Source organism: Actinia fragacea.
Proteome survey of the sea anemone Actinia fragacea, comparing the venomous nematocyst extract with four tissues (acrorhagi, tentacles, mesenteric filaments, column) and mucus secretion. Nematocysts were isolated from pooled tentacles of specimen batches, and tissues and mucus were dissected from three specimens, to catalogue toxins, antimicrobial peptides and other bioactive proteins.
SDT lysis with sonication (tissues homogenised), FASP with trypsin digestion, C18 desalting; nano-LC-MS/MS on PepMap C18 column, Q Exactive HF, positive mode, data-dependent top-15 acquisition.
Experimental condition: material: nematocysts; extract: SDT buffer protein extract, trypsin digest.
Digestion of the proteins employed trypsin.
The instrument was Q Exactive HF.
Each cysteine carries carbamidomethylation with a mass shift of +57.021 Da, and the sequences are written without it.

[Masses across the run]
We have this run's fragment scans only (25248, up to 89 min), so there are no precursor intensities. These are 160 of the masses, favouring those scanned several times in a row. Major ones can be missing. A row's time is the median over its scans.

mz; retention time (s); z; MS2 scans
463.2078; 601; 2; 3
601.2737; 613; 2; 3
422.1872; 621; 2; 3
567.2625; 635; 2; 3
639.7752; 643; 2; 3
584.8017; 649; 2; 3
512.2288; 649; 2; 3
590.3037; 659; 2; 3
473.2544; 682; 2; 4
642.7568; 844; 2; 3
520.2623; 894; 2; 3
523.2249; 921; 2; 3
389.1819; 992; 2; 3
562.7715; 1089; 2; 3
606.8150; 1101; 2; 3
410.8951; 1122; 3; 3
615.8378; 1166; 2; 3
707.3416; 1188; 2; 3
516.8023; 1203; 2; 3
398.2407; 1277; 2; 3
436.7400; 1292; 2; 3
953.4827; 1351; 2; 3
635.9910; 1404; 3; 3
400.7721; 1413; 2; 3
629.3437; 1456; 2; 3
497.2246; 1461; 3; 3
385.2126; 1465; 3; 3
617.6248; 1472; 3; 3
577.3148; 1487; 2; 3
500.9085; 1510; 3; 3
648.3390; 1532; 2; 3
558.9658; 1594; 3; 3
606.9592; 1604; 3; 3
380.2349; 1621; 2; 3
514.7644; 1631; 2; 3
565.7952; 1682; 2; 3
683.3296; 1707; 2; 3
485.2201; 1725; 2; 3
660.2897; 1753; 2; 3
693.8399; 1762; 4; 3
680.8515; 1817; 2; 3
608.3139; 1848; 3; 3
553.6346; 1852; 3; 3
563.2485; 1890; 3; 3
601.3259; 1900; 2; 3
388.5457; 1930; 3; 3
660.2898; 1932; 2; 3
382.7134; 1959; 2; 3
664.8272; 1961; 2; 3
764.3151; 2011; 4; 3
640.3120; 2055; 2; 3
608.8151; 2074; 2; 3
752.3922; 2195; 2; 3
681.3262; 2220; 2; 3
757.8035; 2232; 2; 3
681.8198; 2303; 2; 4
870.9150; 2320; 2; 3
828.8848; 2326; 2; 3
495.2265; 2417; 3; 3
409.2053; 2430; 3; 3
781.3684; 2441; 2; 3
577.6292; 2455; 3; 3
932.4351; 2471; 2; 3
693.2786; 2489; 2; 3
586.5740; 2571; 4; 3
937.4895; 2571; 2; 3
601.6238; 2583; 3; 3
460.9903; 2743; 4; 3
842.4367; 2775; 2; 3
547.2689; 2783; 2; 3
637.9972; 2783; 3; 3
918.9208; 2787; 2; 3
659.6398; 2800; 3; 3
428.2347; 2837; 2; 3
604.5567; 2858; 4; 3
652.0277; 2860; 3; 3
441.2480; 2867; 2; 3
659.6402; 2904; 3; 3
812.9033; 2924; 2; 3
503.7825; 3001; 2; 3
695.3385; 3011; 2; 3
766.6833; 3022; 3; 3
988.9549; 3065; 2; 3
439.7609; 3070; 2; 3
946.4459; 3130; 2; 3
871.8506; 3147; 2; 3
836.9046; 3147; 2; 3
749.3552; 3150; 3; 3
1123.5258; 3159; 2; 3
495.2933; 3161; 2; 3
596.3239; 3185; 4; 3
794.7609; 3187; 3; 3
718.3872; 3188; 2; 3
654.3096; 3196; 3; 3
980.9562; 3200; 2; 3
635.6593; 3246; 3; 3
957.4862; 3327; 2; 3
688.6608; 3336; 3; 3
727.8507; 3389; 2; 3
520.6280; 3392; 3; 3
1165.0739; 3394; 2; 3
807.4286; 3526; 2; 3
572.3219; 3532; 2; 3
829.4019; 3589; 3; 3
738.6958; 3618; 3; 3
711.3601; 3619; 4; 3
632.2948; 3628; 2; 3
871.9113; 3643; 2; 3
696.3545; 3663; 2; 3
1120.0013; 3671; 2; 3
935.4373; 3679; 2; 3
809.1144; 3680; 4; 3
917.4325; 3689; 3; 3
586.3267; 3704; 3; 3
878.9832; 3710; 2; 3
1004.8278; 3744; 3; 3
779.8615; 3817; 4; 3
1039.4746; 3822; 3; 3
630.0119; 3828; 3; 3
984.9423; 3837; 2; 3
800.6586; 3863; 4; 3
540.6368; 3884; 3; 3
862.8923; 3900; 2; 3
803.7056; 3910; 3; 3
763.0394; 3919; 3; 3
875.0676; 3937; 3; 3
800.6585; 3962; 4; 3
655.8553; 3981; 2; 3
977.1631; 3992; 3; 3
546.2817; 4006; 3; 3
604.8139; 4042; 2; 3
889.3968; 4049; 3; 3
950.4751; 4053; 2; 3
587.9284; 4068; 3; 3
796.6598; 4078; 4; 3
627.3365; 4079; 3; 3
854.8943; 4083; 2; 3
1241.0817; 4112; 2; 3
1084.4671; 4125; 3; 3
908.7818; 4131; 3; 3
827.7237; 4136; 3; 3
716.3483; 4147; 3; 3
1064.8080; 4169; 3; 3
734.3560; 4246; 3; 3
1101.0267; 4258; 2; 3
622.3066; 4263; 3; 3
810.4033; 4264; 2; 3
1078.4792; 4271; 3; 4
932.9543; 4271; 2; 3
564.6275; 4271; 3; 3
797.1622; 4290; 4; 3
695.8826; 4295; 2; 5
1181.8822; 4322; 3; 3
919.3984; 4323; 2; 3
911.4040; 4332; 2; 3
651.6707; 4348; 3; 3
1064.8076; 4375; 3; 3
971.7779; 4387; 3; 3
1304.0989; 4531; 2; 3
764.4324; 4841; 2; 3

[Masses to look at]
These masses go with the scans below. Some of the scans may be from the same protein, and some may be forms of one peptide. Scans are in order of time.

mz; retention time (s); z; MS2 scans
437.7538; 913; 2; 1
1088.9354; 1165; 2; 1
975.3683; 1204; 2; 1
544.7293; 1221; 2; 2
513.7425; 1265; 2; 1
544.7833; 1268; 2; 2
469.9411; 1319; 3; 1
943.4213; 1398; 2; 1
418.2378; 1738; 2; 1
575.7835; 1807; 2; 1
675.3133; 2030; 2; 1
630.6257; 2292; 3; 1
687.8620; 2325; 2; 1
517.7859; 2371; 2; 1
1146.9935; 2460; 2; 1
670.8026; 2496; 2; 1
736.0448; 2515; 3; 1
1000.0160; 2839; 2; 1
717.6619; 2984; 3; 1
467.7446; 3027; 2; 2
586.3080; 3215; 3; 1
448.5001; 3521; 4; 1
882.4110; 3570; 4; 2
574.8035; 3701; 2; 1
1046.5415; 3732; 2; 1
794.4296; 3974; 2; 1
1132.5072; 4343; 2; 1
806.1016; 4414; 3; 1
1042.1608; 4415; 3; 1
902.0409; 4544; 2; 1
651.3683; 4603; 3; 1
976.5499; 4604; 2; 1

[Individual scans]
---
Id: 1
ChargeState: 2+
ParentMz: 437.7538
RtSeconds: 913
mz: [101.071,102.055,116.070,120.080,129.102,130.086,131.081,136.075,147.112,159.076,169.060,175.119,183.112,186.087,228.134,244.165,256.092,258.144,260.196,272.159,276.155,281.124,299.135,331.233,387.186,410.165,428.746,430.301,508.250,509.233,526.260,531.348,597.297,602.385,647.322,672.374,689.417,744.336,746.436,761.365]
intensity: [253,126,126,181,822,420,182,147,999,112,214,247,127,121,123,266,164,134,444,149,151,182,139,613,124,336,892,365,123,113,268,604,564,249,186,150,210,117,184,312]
Hits:
1) QGSATVALK - 99%
Annotated peaks:
a1 101.071
y1-18 129.102
y1-17 130.086
internal SA-28 131.081
y1 147.112
internal SA 159.076
b2-17 169.060
b2 186.087
b3-17 256.092
y2 260.196
internal ATV 272.159
y3 331.233
precursor-18^2 428.746
y4 430.301
b6-18 526.260
y5 531.348
b7-18 597.297
y6 602.385
y7 689.417
y8 746.436

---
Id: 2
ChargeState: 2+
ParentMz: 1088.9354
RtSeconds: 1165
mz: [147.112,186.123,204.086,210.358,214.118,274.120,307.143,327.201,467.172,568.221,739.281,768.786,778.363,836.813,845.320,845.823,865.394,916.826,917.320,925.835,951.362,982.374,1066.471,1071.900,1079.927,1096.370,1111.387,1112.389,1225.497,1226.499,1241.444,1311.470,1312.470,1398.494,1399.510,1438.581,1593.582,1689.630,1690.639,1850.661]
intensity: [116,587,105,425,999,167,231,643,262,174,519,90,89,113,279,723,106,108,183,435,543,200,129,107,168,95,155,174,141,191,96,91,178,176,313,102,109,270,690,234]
Hits: no confident match

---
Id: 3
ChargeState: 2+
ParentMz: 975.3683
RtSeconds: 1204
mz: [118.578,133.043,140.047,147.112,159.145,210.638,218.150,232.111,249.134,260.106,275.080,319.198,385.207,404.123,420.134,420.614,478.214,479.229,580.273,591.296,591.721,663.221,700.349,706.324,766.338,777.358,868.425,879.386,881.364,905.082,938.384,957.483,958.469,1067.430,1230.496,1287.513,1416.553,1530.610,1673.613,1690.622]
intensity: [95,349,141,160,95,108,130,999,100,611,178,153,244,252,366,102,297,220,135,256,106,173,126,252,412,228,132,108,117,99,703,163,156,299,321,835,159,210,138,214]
Hits:
1) CVCNEGYEGDGETCTAK - 99%
Annotated peaks:
a1 133.043
y1 147.112
y2 218.150
a2 232.111
b2 260.106
internal CN 275.080
y3 319.198
internal CNE 404.123
b3 420.134
y4 479.229
y5 580.273
b5 663.221
y7 766.338
y8 881.364
y9 938.384
y10 1067.430
y11 1230.496
y12 1287.513
y13 1416.553
y14 1530.610
y15-17 1673.613
y15 1690.622

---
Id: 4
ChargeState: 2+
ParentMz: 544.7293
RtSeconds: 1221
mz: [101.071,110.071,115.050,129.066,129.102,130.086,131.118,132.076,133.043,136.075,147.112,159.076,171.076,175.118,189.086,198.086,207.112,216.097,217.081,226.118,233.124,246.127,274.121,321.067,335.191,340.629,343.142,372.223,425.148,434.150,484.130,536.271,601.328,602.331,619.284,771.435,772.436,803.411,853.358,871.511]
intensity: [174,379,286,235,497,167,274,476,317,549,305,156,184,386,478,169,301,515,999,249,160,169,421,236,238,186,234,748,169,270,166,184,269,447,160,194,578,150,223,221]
Hits: unknown

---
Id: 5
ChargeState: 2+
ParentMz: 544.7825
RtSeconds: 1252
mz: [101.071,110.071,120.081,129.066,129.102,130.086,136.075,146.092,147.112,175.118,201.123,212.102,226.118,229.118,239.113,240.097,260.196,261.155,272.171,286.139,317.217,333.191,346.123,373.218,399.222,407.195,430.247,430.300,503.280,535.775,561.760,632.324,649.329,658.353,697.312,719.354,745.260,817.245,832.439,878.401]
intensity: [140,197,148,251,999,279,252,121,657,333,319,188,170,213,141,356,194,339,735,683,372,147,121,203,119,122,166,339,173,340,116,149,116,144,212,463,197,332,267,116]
Hits:
1) QQLSEELNK - 99%
Annotated peaks:
a1 101.071
y1-18 129.102
y1-17 130.086
y1 147.112
b2-18 239.113
b2-17 240.097
y2 261.155
internal SEE 346.123
y4 503.280
precursor-18^2 535.775
y5 632.324
b6-18 697.312
y6 719.354
y7 832.439

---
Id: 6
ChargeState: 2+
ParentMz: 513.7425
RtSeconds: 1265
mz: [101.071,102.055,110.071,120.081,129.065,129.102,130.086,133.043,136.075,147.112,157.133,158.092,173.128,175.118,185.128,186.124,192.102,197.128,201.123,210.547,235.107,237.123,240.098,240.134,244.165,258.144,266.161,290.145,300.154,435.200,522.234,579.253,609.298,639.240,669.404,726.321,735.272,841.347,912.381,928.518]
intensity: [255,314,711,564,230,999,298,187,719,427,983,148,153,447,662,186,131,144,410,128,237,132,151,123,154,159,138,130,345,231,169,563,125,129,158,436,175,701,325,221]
Hits:
1) LADFGSCQK isolated at M+1 - 99%
Annotated peaks:
immonium Q 101.071
immonium F 120.081
y1-18 129.102
y1-17 130.086
immonium C(cam) 133.043
y1 147.112
a2 157.133
b2 185.128
y2-17 258.144
b3 300.154
y3 435.200
y4 522.234
y5 579.253
y6 726.321
y7 841.347
y8 912.381

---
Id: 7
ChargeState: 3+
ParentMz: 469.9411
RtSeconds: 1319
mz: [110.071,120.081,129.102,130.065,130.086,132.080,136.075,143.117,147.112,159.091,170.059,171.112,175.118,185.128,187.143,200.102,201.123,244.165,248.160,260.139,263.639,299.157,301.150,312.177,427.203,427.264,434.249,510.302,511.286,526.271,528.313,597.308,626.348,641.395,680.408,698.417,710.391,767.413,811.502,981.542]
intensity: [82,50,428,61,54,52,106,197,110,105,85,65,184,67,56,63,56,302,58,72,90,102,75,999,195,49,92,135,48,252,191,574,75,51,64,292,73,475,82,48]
Hits:
1) KVAQTIGIAVDHR - 99%
Annotated peaks:
immonium H 110.071
internal VA-28 143.117
internal VA 171.112
y1 175.118
internal IA 185.128
internal AQ 200.102
y4^2 263.639
y5^2 299.157
internal AQT 301.150
y2 312.177
y3 427.203
b4 427.264
b5-18 510.302
b5-17 511.286
y4 526.271
b5 528.313
y5 597.308
b6 641.395
b7-18 680.408
b7 698.417
y6 710.391
y7 767.413
b8 811.502
y9 981.542

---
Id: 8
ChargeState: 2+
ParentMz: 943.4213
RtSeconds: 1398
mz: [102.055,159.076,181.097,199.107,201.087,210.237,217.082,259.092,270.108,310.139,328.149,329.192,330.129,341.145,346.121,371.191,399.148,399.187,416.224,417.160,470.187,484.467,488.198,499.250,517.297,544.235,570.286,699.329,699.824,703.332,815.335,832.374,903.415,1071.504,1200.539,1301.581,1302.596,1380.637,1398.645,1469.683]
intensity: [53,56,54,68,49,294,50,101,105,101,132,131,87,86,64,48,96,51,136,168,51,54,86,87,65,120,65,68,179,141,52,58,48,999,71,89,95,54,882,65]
Hits:
1) ASEEAPTEPAAETGESPGR - 99%
Annotated peaks:
immonium E 102.055
b2 159.076
internal PT-18 181.097
internal PT 199.107
internal EA 201.087
internal SE 217.082
internal EE 259.092
b3-18 270.108
internal PTE-18 310.139
internal PTE 328.149
y3 329.192
internal EEA 330.129
internal SEE 346.121
b4-18 399.148
internal EAPT 399.187
y4 416.224
b4 417.160
b5-18 470.187
b5 488.198
y14^2 699.824
y7 703.332
b8 815.335
y8 832.374
y9 903.415
y11 1071.504
y12 1200.539
y13 1301.581
y14-18 1380.637
y14 1398.645
y15 1469.683

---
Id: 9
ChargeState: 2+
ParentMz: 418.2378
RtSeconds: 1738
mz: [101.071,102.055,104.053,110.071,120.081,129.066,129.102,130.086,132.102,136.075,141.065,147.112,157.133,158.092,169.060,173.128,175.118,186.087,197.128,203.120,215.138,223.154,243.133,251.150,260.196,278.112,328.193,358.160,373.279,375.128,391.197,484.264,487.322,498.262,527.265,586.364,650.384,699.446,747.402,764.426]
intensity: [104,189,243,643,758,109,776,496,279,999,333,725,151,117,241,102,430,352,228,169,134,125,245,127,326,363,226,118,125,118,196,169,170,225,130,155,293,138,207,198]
Hits:
1) ANYNLLK - 99%
Annotated peaks:
y1-18 129.102
y1-17 130.086
immonium Y 136.075
y1 147.112
a2 158.092
b2-17 169.060
b2 186.087
y2 260.196
y3 373.279
internal YNL 391.197
y4 487.322
y5 650.384
y6-17 747.402
y6 764.426

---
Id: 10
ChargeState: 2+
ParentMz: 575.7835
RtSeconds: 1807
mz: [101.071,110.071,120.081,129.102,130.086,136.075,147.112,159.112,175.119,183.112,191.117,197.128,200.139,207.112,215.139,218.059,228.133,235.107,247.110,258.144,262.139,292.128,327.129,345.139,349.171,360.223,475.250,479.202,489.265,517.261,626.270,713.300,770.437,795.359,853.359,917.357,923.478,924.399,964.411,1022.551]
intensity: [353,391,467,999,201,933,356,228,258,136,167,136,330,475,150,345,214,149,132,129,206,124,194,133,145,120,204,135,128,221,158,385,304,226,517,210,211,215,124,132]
Hits:
1) KDDAATLSSDK - 70%
Annotated peaks:
y1-18 129.102
y1-17 130.086
y1 147.112
y2 262.139
y3 349.171

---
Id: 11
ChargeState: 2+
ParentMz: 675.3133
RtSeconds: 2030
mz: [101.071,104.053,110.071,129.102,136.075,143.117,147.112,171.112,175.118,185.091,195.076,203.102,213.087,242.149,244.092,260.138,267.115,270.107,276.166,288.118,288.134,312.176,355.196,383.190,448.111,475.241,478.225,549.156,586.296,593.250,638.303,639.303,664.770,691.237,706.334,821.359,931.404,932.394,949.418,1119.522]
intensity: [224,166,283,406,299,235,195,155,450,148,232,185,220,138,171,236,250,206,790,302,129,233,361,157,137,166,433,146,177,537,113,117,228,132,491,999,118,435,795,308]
Hits:
1) ETGLQDLDSDTR - 99%
Annotated peaks:
immonium Q 101.071
internal GL-28 143.117
internal GL 171.112
y1 175.118
a2 203.102
b2-18 213.087
internal LQ 242.149
internal QD 244.092
b3-18 270.107
y2 276.166
b3 288.118
b4-18 383.190
y4 478.225
y5 593.250
y6 706.334
y7 821.359
y8-18 931.404
y8-17 932.394
y8 949.418
y10 1119.522

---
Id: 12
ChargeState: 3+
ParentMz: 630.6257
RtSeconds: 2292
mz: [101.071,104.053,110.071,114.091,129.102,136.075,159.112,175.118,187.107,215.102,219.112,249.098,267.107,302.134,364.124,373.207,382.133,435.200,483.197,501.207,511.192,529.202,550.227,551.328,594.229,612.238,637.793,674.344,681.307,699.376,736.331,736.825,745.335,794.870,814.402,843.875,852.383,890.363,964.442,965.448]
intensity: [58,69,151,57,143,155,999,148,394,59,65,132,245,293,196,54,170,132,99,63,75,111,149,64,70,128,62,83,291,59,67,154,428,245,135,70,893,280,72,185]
Hits:
1) SVDVQSLRDPQDDMER - 99%
Annotated peaks:
immonium Q 101.071
immonium M 104.053
a2 159.112
y1 175.118
b2 187.107
internal VD 215.102
y4-17^2 267.107
b3 302.134
y3 435.200
y4 550.227
y10^2 637.793
y11^2 681.307
y12-18^2 736.331
y12-17^2 736.825
y12^2 745.335
y13^2 794.870
y14-17^2 843.875
y14^2 852.383
y7 890.363

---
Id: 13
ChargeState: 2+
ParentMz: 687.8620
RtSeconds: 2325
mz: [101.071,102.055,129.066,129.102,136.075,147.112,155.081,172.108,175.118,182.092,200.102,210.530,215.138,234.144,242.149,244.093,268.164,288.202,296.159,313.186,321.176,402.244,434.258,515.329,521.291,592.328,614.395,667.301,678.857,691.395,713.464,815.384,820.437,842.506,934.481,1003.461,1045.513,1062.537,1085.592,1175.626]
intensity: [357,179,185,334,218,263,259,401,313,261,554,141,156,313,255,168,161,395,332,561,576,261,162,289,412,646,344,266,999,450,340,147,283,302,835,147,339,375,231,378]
Hits:
1) QALQNEVASLSSK - 99%
Annotated peaks:
a1 101.071
immonium E 102.055
y1-18 129.102
y1 147.112
a2 172.108
b2-18 182.092
b2 200.102
y2 234.144
internal LQ 242.149
internal NE 244.093
b3-17 296.159
b3 313.186
y3 321.176
y4 434.258
y5 521.291
y6 592.328
b6-17 667.301
precursor-18^2 678.857
y7 691.395
y8 820.437
y9 934.481
y10-17 1045.513
y10 1062.537
y11 1175.626

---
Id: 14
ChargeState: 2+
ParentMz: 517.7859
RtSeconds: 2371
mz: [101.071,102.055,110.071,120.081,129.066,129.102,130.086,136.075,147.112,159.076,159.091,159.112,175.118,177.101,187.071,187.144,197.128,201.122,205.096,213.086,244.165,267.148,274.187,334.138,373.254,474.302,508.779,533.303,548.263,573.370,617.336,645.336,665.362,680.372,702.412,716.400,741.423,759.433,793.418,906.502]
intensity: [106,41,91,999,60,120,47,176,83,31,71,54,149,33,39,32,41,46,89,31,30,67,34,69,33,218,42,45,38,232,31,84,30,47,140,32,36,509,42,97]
Hits:
1) GAFGEVTVVR - 99%
Annotated peaks:
a2 101.071
immonium E 102.055
immonium F 120.081
b2 129.066
internal GE-28 159.076
y1 175.118
internal FG-28 177.101
internal GE 187.071
internal VT 201.122
internal FG 205.096
y2 274.187
internal FGE 334.138
y3 373.254
y4 474.302
precursor-18^2 508.779
y5 573.370
y6 702.412
y7-18 741.423
y7 759.433
y8 906.502

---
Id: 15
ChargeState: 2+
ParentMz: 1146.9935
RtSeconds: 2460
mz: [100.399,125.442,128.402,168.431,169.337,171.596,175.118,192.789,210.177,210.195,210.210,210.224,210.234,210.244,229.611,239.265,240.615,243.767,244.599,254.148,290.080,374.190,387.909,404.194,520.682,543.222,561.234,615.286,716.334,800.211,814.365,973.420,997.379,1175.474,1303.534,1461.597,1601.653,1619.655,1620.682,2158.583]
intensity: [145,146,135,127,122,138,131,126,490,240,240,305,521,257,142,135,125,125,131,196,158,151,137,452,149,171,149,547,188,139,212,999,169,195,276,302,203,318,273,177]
Hits:
1) GTLCELGTGTGASDPCTPNPCK - 90%
Annotated peaks:
b3-18 254.148
internal CE 290.080
y3 404.194
b5-18 543.222
b5 561.234
y5 615.286
y6 716.334
b8-18 814.365
y8 973.420
y10 1175.474
y12 1303.534
y14 1461.597
y16-18 1601.653
y16 1619.655

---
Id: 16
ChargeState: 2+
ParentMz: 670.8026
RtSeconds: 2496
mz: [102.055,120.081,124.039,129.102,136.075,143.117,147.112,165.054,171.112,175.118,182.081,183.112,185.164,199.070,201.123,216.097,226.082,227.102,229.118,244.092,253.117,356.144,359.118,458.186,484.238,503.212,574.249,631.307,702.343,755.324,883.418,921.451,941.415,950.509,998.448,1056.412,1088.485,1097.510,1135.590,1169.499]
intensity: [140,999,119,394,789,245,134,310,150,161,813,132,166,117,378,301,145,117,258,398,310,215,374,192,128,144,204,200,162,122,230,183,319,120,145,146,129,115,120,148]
Hits:
1) NEDVKPEEFAY - 99%
Annotated peaks:
immonium E 102.055
immonium F 120.081
immonium Y 136.075
y1 182.081
a2 216.097
b2-18 226.082
internal PE 227.102
b2 244.092
y2 253.117
internal PEE 356.144
b3 359.118
b4 458.186
internal KPEE 484.238
internal PEEF 503.212
internal PEEFA 574.249
y6 755.324
y7 883.418
b8 941.415
b9 1088.485
y9 1097.510

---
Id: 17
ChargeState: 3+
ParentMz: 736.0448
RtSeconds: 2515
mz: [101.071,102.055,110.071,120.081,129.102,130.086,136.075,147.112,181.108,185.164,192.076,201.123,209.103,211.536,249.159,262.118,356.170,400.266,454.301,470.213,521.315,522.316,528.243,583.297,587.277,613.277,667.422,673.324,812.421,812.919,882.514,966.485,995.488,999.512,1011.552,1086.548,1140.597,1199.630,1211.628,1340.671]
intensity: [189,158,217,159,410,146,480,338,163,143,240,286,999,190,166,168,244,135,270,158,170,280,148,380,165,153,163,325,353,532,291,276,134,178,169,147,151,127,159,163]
Hits:
1) AHFNLPSVEAEESQGRPPIK - 99%
Annotated peaks:
immonium Q 101.071
immonium E 102.055
immonium H 110.071
immonium F 120.081
y1-18 129.102
y1-17 130.086
y1 147.112
a2 181.108
b2 209.103
internal FN 262.118
b3 356.170
y4 454.301
b4 470.213
b5 583.297
internal PSVEAE 613.277
y6 667.422
y15^2 812.421
y15^2 M+1 812.919
y8 882.514
b9 995.488
y18^2 999.512
y9 1011.552
y10 1140.597
y11 1211.628
y12 1340.671

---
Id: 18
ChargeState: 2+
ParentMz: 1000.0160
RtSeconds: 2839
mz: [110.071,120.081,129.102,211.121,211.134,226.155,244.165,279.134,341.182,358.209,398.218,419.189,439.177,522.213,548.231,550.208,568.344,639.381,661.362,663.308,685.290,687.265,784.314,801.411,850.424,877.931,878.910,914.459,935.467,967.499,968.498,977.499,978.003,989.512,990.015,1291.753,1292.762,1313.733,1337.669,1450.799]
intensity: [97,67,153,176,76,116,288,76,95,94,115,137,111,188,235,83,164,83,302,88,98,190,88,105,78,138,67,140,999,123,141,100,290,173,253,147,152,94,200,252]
Hits: no peptide assigned

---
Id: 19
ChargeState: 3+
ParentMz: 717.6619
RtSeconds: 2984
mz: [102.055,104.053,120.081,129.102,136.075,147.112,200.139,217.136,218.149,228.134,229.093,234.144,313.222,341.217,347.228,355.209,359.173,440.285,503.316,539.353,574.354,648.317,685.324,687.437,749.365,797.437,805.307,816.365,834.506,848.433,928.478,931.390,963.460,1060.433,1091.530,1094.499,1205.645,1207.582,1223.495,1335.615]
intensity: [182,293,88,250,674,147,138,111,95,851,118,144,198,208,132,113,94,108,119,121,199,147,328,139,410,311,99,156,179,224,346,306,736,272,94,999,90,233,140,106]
Hits:
1) KPLTVEEMYEDMSQDHAK - 99%
Annotated peaks:
immonium E 102.055
immonium M 104.053
y1-18 129.102
immonium Y 136.075
y1 147.112
y2-18 200.139
y2 218.149
y3 355.209
b4 440.285
b5 539.353
y6 685.324
b7 797.437
y7 816.365
b8 928.478
y8 931.390
y9 1060.433
y10 1223.495
b11 1335.615

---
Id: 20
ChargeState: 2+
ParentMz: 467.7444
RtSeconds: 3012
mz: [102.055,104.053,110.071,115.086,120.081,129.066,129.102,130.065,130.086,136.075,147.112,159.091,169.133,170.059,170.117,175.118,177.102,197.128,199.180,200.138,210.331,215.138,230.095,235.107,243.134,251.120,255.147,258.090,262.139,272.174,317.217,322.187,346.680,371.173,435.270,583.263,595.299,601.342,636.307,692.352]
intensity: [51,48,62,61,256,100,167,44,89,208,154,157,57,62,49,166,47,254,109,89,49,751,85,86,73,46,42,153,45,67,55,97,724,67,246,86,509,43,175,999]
Hits:
1) EIPCIFR - 95%
Annotated peaks:
a1 102.055
immonium F 120.081
y1 175.118
a2 215.138
internal PC-28 230.095
b2 243.134
internal PC 258.090
y2 322.187
y5^2 346.680
internal IPC 371.173
y3 435.270
y4 595.299
y5 692.352

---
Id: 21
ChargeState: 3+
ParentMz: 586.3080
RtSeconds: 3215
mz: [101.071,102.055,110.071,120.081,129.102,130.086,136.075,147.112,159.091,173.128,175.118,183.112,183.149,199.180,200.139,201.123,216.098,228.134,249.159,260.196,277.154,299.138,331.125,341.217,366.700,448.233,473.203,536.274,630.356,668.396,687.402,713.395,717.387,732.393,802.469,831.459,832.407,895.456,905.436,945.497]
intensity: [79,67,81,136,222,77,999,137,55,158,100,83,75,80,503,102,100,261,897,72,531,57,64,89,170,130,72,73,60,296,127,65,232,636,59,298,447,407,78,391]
Hits: unassigned

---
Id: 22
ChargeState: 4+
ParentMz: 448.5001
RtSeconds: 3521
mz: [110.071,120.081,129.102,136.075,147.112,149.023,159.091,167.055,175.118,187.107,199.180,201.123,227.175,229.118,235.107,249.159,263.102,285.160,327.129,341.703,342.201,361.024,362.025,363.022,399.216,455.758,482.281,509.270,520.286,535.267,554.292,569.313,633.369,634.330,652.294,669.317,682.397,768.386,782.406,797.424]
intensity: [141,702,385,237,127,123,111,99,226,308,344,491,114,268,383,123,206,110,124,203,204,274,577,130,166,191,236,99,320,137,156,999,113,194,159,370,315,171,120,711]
Hits:
1) DVKPDNVLLDISGHIR - 99%
Annotated peaks:
immonium H 110.071
y1 175.118
a2 187.107
internal LL-28 199.180
internal IS 201.123
internal LL 227.175
internal LD 229.118
y5^2 285.160
internal PDN 327.129
y6^2 341.703
internal LLD 342.201
y7^2 399.216
y8^2 455.758
y4 482.281
y5 569.313
b6-17 652.294
b6 669.317
y6 682.397
b7 768.386
y7 797.424

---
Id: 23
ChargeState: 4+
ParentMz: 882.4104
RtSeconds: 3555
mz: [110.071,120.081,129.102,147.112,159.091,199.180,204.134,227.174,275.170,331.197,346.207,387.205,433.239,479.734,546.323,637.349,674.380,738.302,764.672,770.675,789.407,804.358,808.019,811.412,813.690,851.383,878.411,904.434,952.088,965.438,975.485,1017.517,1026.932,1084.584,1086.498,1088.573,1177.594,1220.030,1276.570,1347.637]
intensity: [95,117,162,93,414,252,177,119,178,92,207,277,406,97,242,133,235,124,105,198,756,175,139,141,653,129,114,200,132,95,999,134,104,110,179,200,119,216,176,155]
Hits: no reliable match

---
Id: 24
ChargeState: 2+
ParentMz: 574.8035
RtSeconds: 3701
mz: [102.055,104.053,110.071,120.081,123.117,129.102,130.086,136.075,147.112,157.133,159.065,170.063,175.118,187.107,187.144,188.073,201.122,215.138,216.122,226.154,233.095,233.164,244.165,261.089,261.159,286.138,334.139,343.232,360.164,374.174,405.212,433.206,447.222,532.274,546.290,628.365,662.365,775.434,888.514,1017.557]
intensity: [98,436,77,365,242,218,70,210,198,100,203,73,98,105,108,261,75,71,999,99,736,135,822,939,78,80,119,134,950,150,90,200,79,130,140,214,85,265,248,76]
Hits:
1) MELFADVVPK - 99%
Annotated peaks:
immonium E 102.055
immonium M 104.053
immonium F 120.081
y1-18 129.102
y1-17 130.086
y1 147.112
y2-18 226.154
a2 233.095
internal LF-28 233.164
y2 244.165
b2 261.089
internal LF 261.159
internal ADV 286.138
internal FAD 334.139
y3 343.232
b3 374.174
internal FADV 433.206
internal LFAD 447.222
y6 628.365
y7 775.434
y8 888.514
y9 1017.557

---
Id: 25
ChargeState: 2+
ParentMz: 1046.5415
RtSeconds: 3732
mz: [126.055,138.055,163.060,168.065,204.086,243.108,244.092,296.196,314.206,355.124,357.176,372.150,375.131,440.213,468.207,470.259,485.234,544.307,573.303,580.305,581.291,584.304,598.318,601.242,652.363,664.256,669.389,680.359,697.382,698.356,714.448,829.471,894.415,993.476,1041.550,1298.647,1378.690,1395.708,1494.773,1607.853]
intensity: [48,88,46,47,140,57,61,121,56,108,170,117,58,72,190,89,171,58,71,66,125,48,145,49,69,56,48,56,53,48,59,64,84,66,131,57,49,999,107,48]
Hits:
1) QNELLVPGAEPDDIVVANAK - 90%
Annotated peaks:
b2 243.108
internal NE 244.092
b3-17 355.124
internal NEL 357.176
b3 372.150
b4-17 468.207
internal NELL 470.259
b4 485.234
b5-18 580.305
b5-17 581.291
b5 598.318
a6 669.389
b6-17 680.359
b6 697.382
y14^2 698.356
y7 714.448
y8 829.471
y10 1041.550
y13 1298.647
y14-17 1378.690
y14 1395.708
y15 1494.773
y16 1607.853

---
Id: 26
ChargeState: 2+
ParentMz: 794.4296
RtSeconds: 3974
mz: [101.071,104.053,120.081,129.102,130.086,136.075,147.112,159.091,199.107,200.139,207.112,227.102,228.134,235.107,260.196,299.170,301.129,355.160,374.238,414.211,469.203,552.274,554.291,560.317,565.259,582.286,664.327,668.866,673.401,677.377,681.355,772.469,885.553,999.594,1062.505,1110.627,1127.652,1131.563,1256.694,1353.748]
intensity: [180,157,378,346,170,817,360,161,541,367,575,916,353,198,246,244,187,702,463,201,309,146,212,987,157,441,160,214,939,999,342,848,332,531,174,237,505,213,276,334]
Hits:
1) YAPEQNLVIWNIK - 99%
Annotated peaks:
immonium Q 101.071
y1-18 129.102
y1-17 130.086
immonium Y 136.075
y1 147.112
immonium W 159.091
internal PE-28 199.107
internal NL-28 200.139
a2 207.112
internal PE 227.102
internal NL 228.134
b2 235.107
y2 260.196
internal WN 301.129
internal PEQ 355.160
y3 374.238
internal IWN 414.211
internal PEQN 469.203
y4 560.317
internal PEQNL 582.286
y11-17^2 668.866
y5 673.401
y11^2 677.377
internal PEQNLV 681.355
y6 772.469
y7 885.553
y8 999.594
y9-17 1110.627
y9 1127.652
y10 1256.694
y11 1353.748

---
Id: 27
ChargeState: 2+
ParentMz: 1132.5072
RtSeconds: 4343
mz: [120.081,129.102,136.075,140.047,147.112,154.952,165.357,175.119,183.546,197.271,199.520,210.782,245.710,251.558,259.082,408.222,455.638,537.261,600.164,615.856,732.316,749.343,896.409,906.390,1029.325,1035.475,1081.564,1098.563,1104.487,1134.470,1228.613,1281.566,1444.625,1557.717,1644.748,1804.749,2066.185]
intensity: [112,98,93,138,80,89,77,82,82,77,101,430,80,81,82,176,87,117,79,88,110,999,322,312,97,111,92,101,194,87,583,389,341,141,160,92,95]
Hits:
1) GDGSGVFSIYGEQAFPDENFK - 90%
Annotated peaks:
immonium F 120.081
y1-18 129.102
immonium Y 136.075
y1 147.112
y3 408.222
y4 537.261
y6-17 732.316
y6 749.343
y7 896.409
y11 1281.566
y12 1444.625
y13 1557.717
y14 1644.748

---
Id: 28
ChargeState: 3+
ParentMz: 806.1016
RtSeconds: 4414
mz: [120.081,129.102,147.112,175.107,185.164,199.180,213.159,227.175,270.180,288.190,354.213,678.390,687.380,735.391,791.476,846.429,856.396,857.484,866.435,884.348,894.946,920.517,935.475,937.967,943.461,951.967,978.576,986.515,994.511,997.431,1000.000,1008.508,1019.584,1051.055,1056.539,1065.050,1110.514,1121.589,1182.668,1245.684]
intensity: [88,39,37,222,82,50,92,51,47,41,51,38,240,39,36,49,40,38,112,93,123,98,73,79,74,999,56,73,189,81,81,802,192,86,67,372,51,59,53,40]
Hits:
1) KGPAPLNLEVPEHSFDGNLLIVG - 99%
Annotated peaks:
immonium F 120.081
y2 175.107
internal IV-28 185.164
internal LL-28 199.180
internal IV 213.159
internal LL 227.175
y3-18 270.180
y3 288.190
b4 354.213
b7 678.390
b14^2 735.391
b8 791.476
b16^2 866.435
b17^2 894.946
b9 920.517
b18-17^2 943.461
b18^2 951.967
b19-17^2 1000.000
b19^2 1008.508
b10 1019.584
b20-17^2 1056.539
b20^2 1065.050
b21^2 1121.589
b12 1245.684

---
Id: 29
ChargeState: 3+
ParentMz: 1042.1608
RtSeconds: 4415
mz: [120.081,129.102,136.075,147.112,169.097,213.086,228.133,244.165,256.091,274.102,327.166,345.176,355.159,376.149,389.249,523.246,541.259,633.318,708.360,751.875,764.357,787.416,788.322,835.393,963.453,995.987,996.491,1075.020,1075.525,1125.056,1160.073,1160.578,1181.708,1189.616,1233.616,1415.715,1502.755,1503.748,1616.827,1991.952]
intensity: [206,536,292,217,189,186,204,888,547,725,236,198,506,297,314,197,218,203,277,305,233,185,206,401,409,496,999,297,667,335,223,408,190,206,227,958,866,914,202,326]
Hits:
1) DGTVCSSVAVGTPDYISPEILQAMEDGKGK - 90%
Annotated peaks:
y1-18 129.102
immonium Y 136.075
y1 147.112
internal PD 213.086
internal AVG 228.133
b3-18 256.091
b3 274.102
internal SSVA 345.176
b4-18 355.159
internal PDY 376.149
y4 389.249
y6 633.318
y13^2 708.360
y14^2 751.875
y7 764.357
b8-18 788.322
y8 835.393
y9 963.453
y18^2 995.987
y18^2 M+1 996.491
y20^2 1075.020
y20^2 M+1 1075.525
y22^2 1160.073
y22^2 M+1 1160.578
y11 1189.616
y13 1415.715
y14 1502.755
y14 M+1 1503.748

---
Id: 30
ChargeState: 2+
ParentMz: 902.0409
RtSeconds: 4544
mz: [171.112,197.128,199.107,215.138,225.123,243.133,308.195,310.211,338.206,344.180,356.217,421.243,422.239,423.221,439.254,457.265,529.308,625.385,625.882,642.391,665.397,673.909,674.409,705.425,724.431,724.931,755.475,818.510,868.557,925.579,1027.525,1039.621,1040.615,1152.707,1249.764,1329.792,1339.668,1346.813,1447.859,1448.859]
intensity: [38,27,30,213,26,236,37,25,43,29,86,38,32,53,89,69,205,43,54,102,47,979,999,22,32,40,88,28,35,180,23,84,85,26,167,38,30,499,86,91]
Hits:
1) ELITPPLNGLILPGVTR - 99%
Annotated peaks:
internal GL 171.112
internal TP 199.107
a2 215.138
b2-18 225.123
b2 243.133
internal PPL 308.195
b3-18 338.206
b3 356.217
internal PPLN 422.239
b4-18 439.254
b4 457.265
y5 529.308
y12^2 625.385
y12^2 M+1 625.882
y6 642.391
y13-17^2 665.397
y13^2 673.909
y13^2 M+1 674.409
y14^2 724.431
y14^2 M+1 724.931
y7 755.475
y8 868.557
y9 925.579
y10 1039.621
y11 1152.707
y12 1249.764
y13-17 1329.792
y13 1346.813
y14 1447.859
y14 M+1 1448.859

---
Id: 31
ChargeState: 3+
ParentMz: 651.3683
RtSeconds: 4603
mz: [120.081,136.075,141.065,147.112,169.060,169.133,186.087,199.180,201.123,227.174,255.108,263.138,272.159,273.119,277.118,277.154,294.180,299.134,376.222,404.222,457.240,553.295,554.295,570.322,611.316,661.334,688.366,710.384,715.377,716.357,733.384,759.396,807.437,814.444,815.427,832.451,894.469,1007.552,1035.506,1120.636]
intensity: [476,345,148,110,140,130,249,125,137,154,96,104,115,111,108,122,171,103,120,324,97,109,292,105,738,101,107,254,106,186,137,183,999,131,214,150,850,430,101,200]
Hits:
1) ANSALLYVILSPVGPYFK - 99%
Annotated peaks:
immonium F 120.081
immonium Y 136.075
y1 147.112
b2-17 169.060
b2 186.087
internal LL-28 199.180
internal LS 201.123
internal LL 227.174
b3-18 255.108
internal YV 263.138
internal SAL 272.159
b3 273.119
y2-17 277.154
y2 294.180
internal LYV 376.222
y7^2 404.222
b5 457.240
b6-17 553.295
y4 554.295
b6 570.322
y5 611.316
internal PVGPYF 661.334
y6 710.384
b7-18 715.377
b7-17 716.357
b7 733.384
y7 807.437
b8-18 814.444
b8-17 815.427
b8 832.451
y8 894.469
y9 1007.552
y10 1120.636

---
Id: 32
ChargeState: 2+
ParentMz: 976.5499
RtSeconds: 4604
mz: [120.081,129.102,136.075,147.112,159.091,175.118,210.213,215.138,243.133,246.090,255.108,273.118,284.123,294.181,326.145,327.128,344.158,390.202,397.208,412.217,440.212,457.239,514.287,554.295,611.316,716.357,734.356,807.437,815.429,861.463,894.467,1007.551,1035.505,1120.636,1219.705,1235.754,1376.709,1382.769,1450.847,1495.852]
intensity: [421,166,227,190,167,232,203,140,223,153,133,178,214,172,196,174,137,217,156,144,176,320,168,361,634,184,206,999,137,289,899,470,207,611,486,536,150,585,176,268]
Same neutral mass as scan 31, in a different charge state and at about the same time. Recurring here: scan 31's y1, y2, y4, y5, y7, y8, y9 and y10.
Hits:
1) ANSALLYVILSPVGPYFK - 99%
Annotated peaks:
immonium F 120.081
y1-18 129.102
immonium Y 136.075
y1 147.112
b3-18 255.108
b3 273.118
y2 294.181
b4-18 326.145
b4-17 327.128
b4 344.158
b5-17 440.212
b5 457.239
y4 554.295
y5 611.316
b7-17 716.357
y7 807.437
b8-17 815.429
y8 894.467
y9 1007.551
y10 1120.636
y11 1219.705
y12 1382.769
b15 1495.852

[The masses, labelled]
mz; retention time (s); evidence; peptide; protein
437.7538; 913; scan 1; QGSATVALK; Proteasome subunit alpha type (A0A6P8ICJ1)
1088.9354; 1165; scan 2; unknown; -
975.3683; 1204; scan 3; CVCNEGYEGDGETCTAK; Fibropellin-1-like (A0A6P8I8G8)
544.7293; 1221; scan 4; unknown; -
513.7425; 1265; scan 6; LADFGSCQK isolated at M+1; non-specific serine/threonine protein kinase (A0A6P8I447)
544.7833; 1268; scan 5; QQLSEELNK; non-specific serine/threonine protein kinase (A0A6P8I447)
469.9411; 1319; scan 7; KVAQTIGIAVDHR; 60S ribosomal protein L13 (A0A6P8I3C7)
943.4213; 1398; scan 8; ASEEAPTEPAAETGESPGR; Protein phosphatase 1 regulatory subunit 12B-like (A0A6P8IQ22)
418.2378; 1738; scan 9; ANYNLLK; non-specific serine/threonine protein kinase (A0A6P8I447)
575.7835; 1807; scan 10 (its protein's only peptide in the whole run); KDDAATLSSDK (uncertain); Uncharacterized protein LOC116300051 (A0A6P8IBI7), if the peptide is right (rests on one peptide)
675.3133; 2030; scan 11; ETGLQDLDSDTR; non-specific serine/threonine protein kinase (A0A6P8I447)
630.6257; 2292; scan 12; SVDVQSLRDPQDDMER; Cytochrome b-c1 complex subunit Rieske, mitochondrial (A0A6P8IF78)
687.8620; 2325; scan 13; QALQNEVASLSSK; non-specific serine/threonine protein kinase (A0A6P8I447)
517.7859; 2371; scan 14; GAFGEVTVVR; non-specific serine/threonine protein kinase (A0A6P8I447)
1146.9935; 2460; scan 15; GTLCELGTGTGASDPCTPNPCK; Fibropellin-1-like (A0A6P8I8G8)
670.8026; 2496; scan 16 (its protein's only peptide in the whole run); NEDVKPEEFAY; Uncharacterized protein LOC116303819 (A0A6P8IQU8) (rests on one peptide)
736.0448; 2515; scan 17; AHFNLPSVEAEESQGRPPIK; AP-1 complex subunit mu-1-like (A0A6P8IR05)
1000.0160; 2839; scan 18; unknown; -
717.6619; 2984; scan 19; KPLTVEEMYEDMSQDHAK; Ubiquitin-like-conjugating enzyme ATG3 (A0A6P8I2R6)
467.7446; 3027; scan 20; EIPCIFR; non-specific serine/threonine protein kinase (A0A6P8I447)
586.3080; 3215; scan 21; unknown; -
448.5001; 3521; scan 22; DVKPDNVLLDISGHIR; non-specific serine/threonine protein kinase (A0A6P8I447)
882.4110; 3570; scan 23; unknown; -
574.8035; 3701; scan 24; MELFADVVPK; Peptidyl-prolyl cis-trans isomerase (A0A6P8HFX2)
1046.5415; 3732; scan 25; QNELLVPGAEPDDIVVANAK; Protein phosphatase 1 regulatory subunit 12B-like (A0A6P8IQ22)
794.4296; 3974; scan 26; YAPEQNLVIWNIK; AP-1 complex subunit mu-1-like (A0A6P8IR05)
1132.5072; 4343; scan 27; GDGSGVFSIYGEQAFPDENFK; Peptidyl-prolyl cis-trans isomerase (A0A6P8HFX2)
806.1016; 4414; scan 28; KGPAPLNLEVPEHSFDGNLLIVG; Cytochrome b-c1 complex subunit Rieske, mitochondrial (A0A6P8IF78)
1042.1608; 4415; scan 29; DGTVCSSVAVGTPDYISPEILQAMEDGKGK; non-specific serine/threonine protein kinase (A0A6P8I447)
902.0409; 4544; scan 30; ELITPPLNGLILPGVTR; Branched-chain-amino-acid aminotransferase (A0A6P8J2J0)
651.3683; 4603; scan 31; ANSALLYVILSPVGPYFK; Branched-chain-amino-acid aminotransferase (A0A6P8J2J0)
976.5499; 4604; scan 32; ANSALLYVILSPVGPYFK; Branched-chain-amino-acid aminotransferase (A0A6P8J2J0)

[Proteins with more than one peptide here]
- Scans 3 and 15: 2 peptides of Fibropellin-1-like (LOC116299776, A0A6P8I8G8, Actinia tenebrosa). These scans cover residues 537-553 and 597-618 of its 794 residues.
- Scans 5, 6, 9, 11, 13, 14, 20, 22 and 29: 9 peptides of non-specific serine/threonine protein kinase (LOC116295783, A0A6P8I447, Actinia tenebrosa). These scans cover residues 87-96, 202-226, 230-259, 747-759, 913-921, 938-944, 1180-1186 and 1580-1591 of its 1818 residues.
- Scans 8 and 25: 2 peptides of Protein phosphatase 1 regulatory subunit 12B-like (LOC116303721, A0A6P8IQ22, Actinia tenebrosa). These scans cover residues 85-103 and 159-178 of its 255 residues.
- Scans 12 and 28: 2 peptides of Cytochrome b-c1 complex subunit Rieske, mitochondrial (LOC116300614, A0A6P8IF78, Actinia tenebrosa). These scans cover residues 185-200 and 247-269 of its 269 residues.
- Scans 17 and 26: 2 peptides of AP-1 complex subunit mu-1-like (LOC116303896, A0A6P8IR05, Actinia tenebrosa). These scans cover residues 334-346 and 358-377 of its 423 residues.
- Scans 24 and 27: 2 peptides of Peptidyl-prolyl cis-trans isomerase (LOC116290893, A0A6P8HFX2, Actinia tenebrosa). These scans cover residues 31-40 and 84-104 of its 180 residues.
- Scans 30, 31 and 32: 2 peptides of Branched-chain-amino-acid aminotransferase (LOC116306378, A0A6P8J2J0, Actinia tenebrosa). These scans cover residues 81-98 and 178-194 of its 232 residues.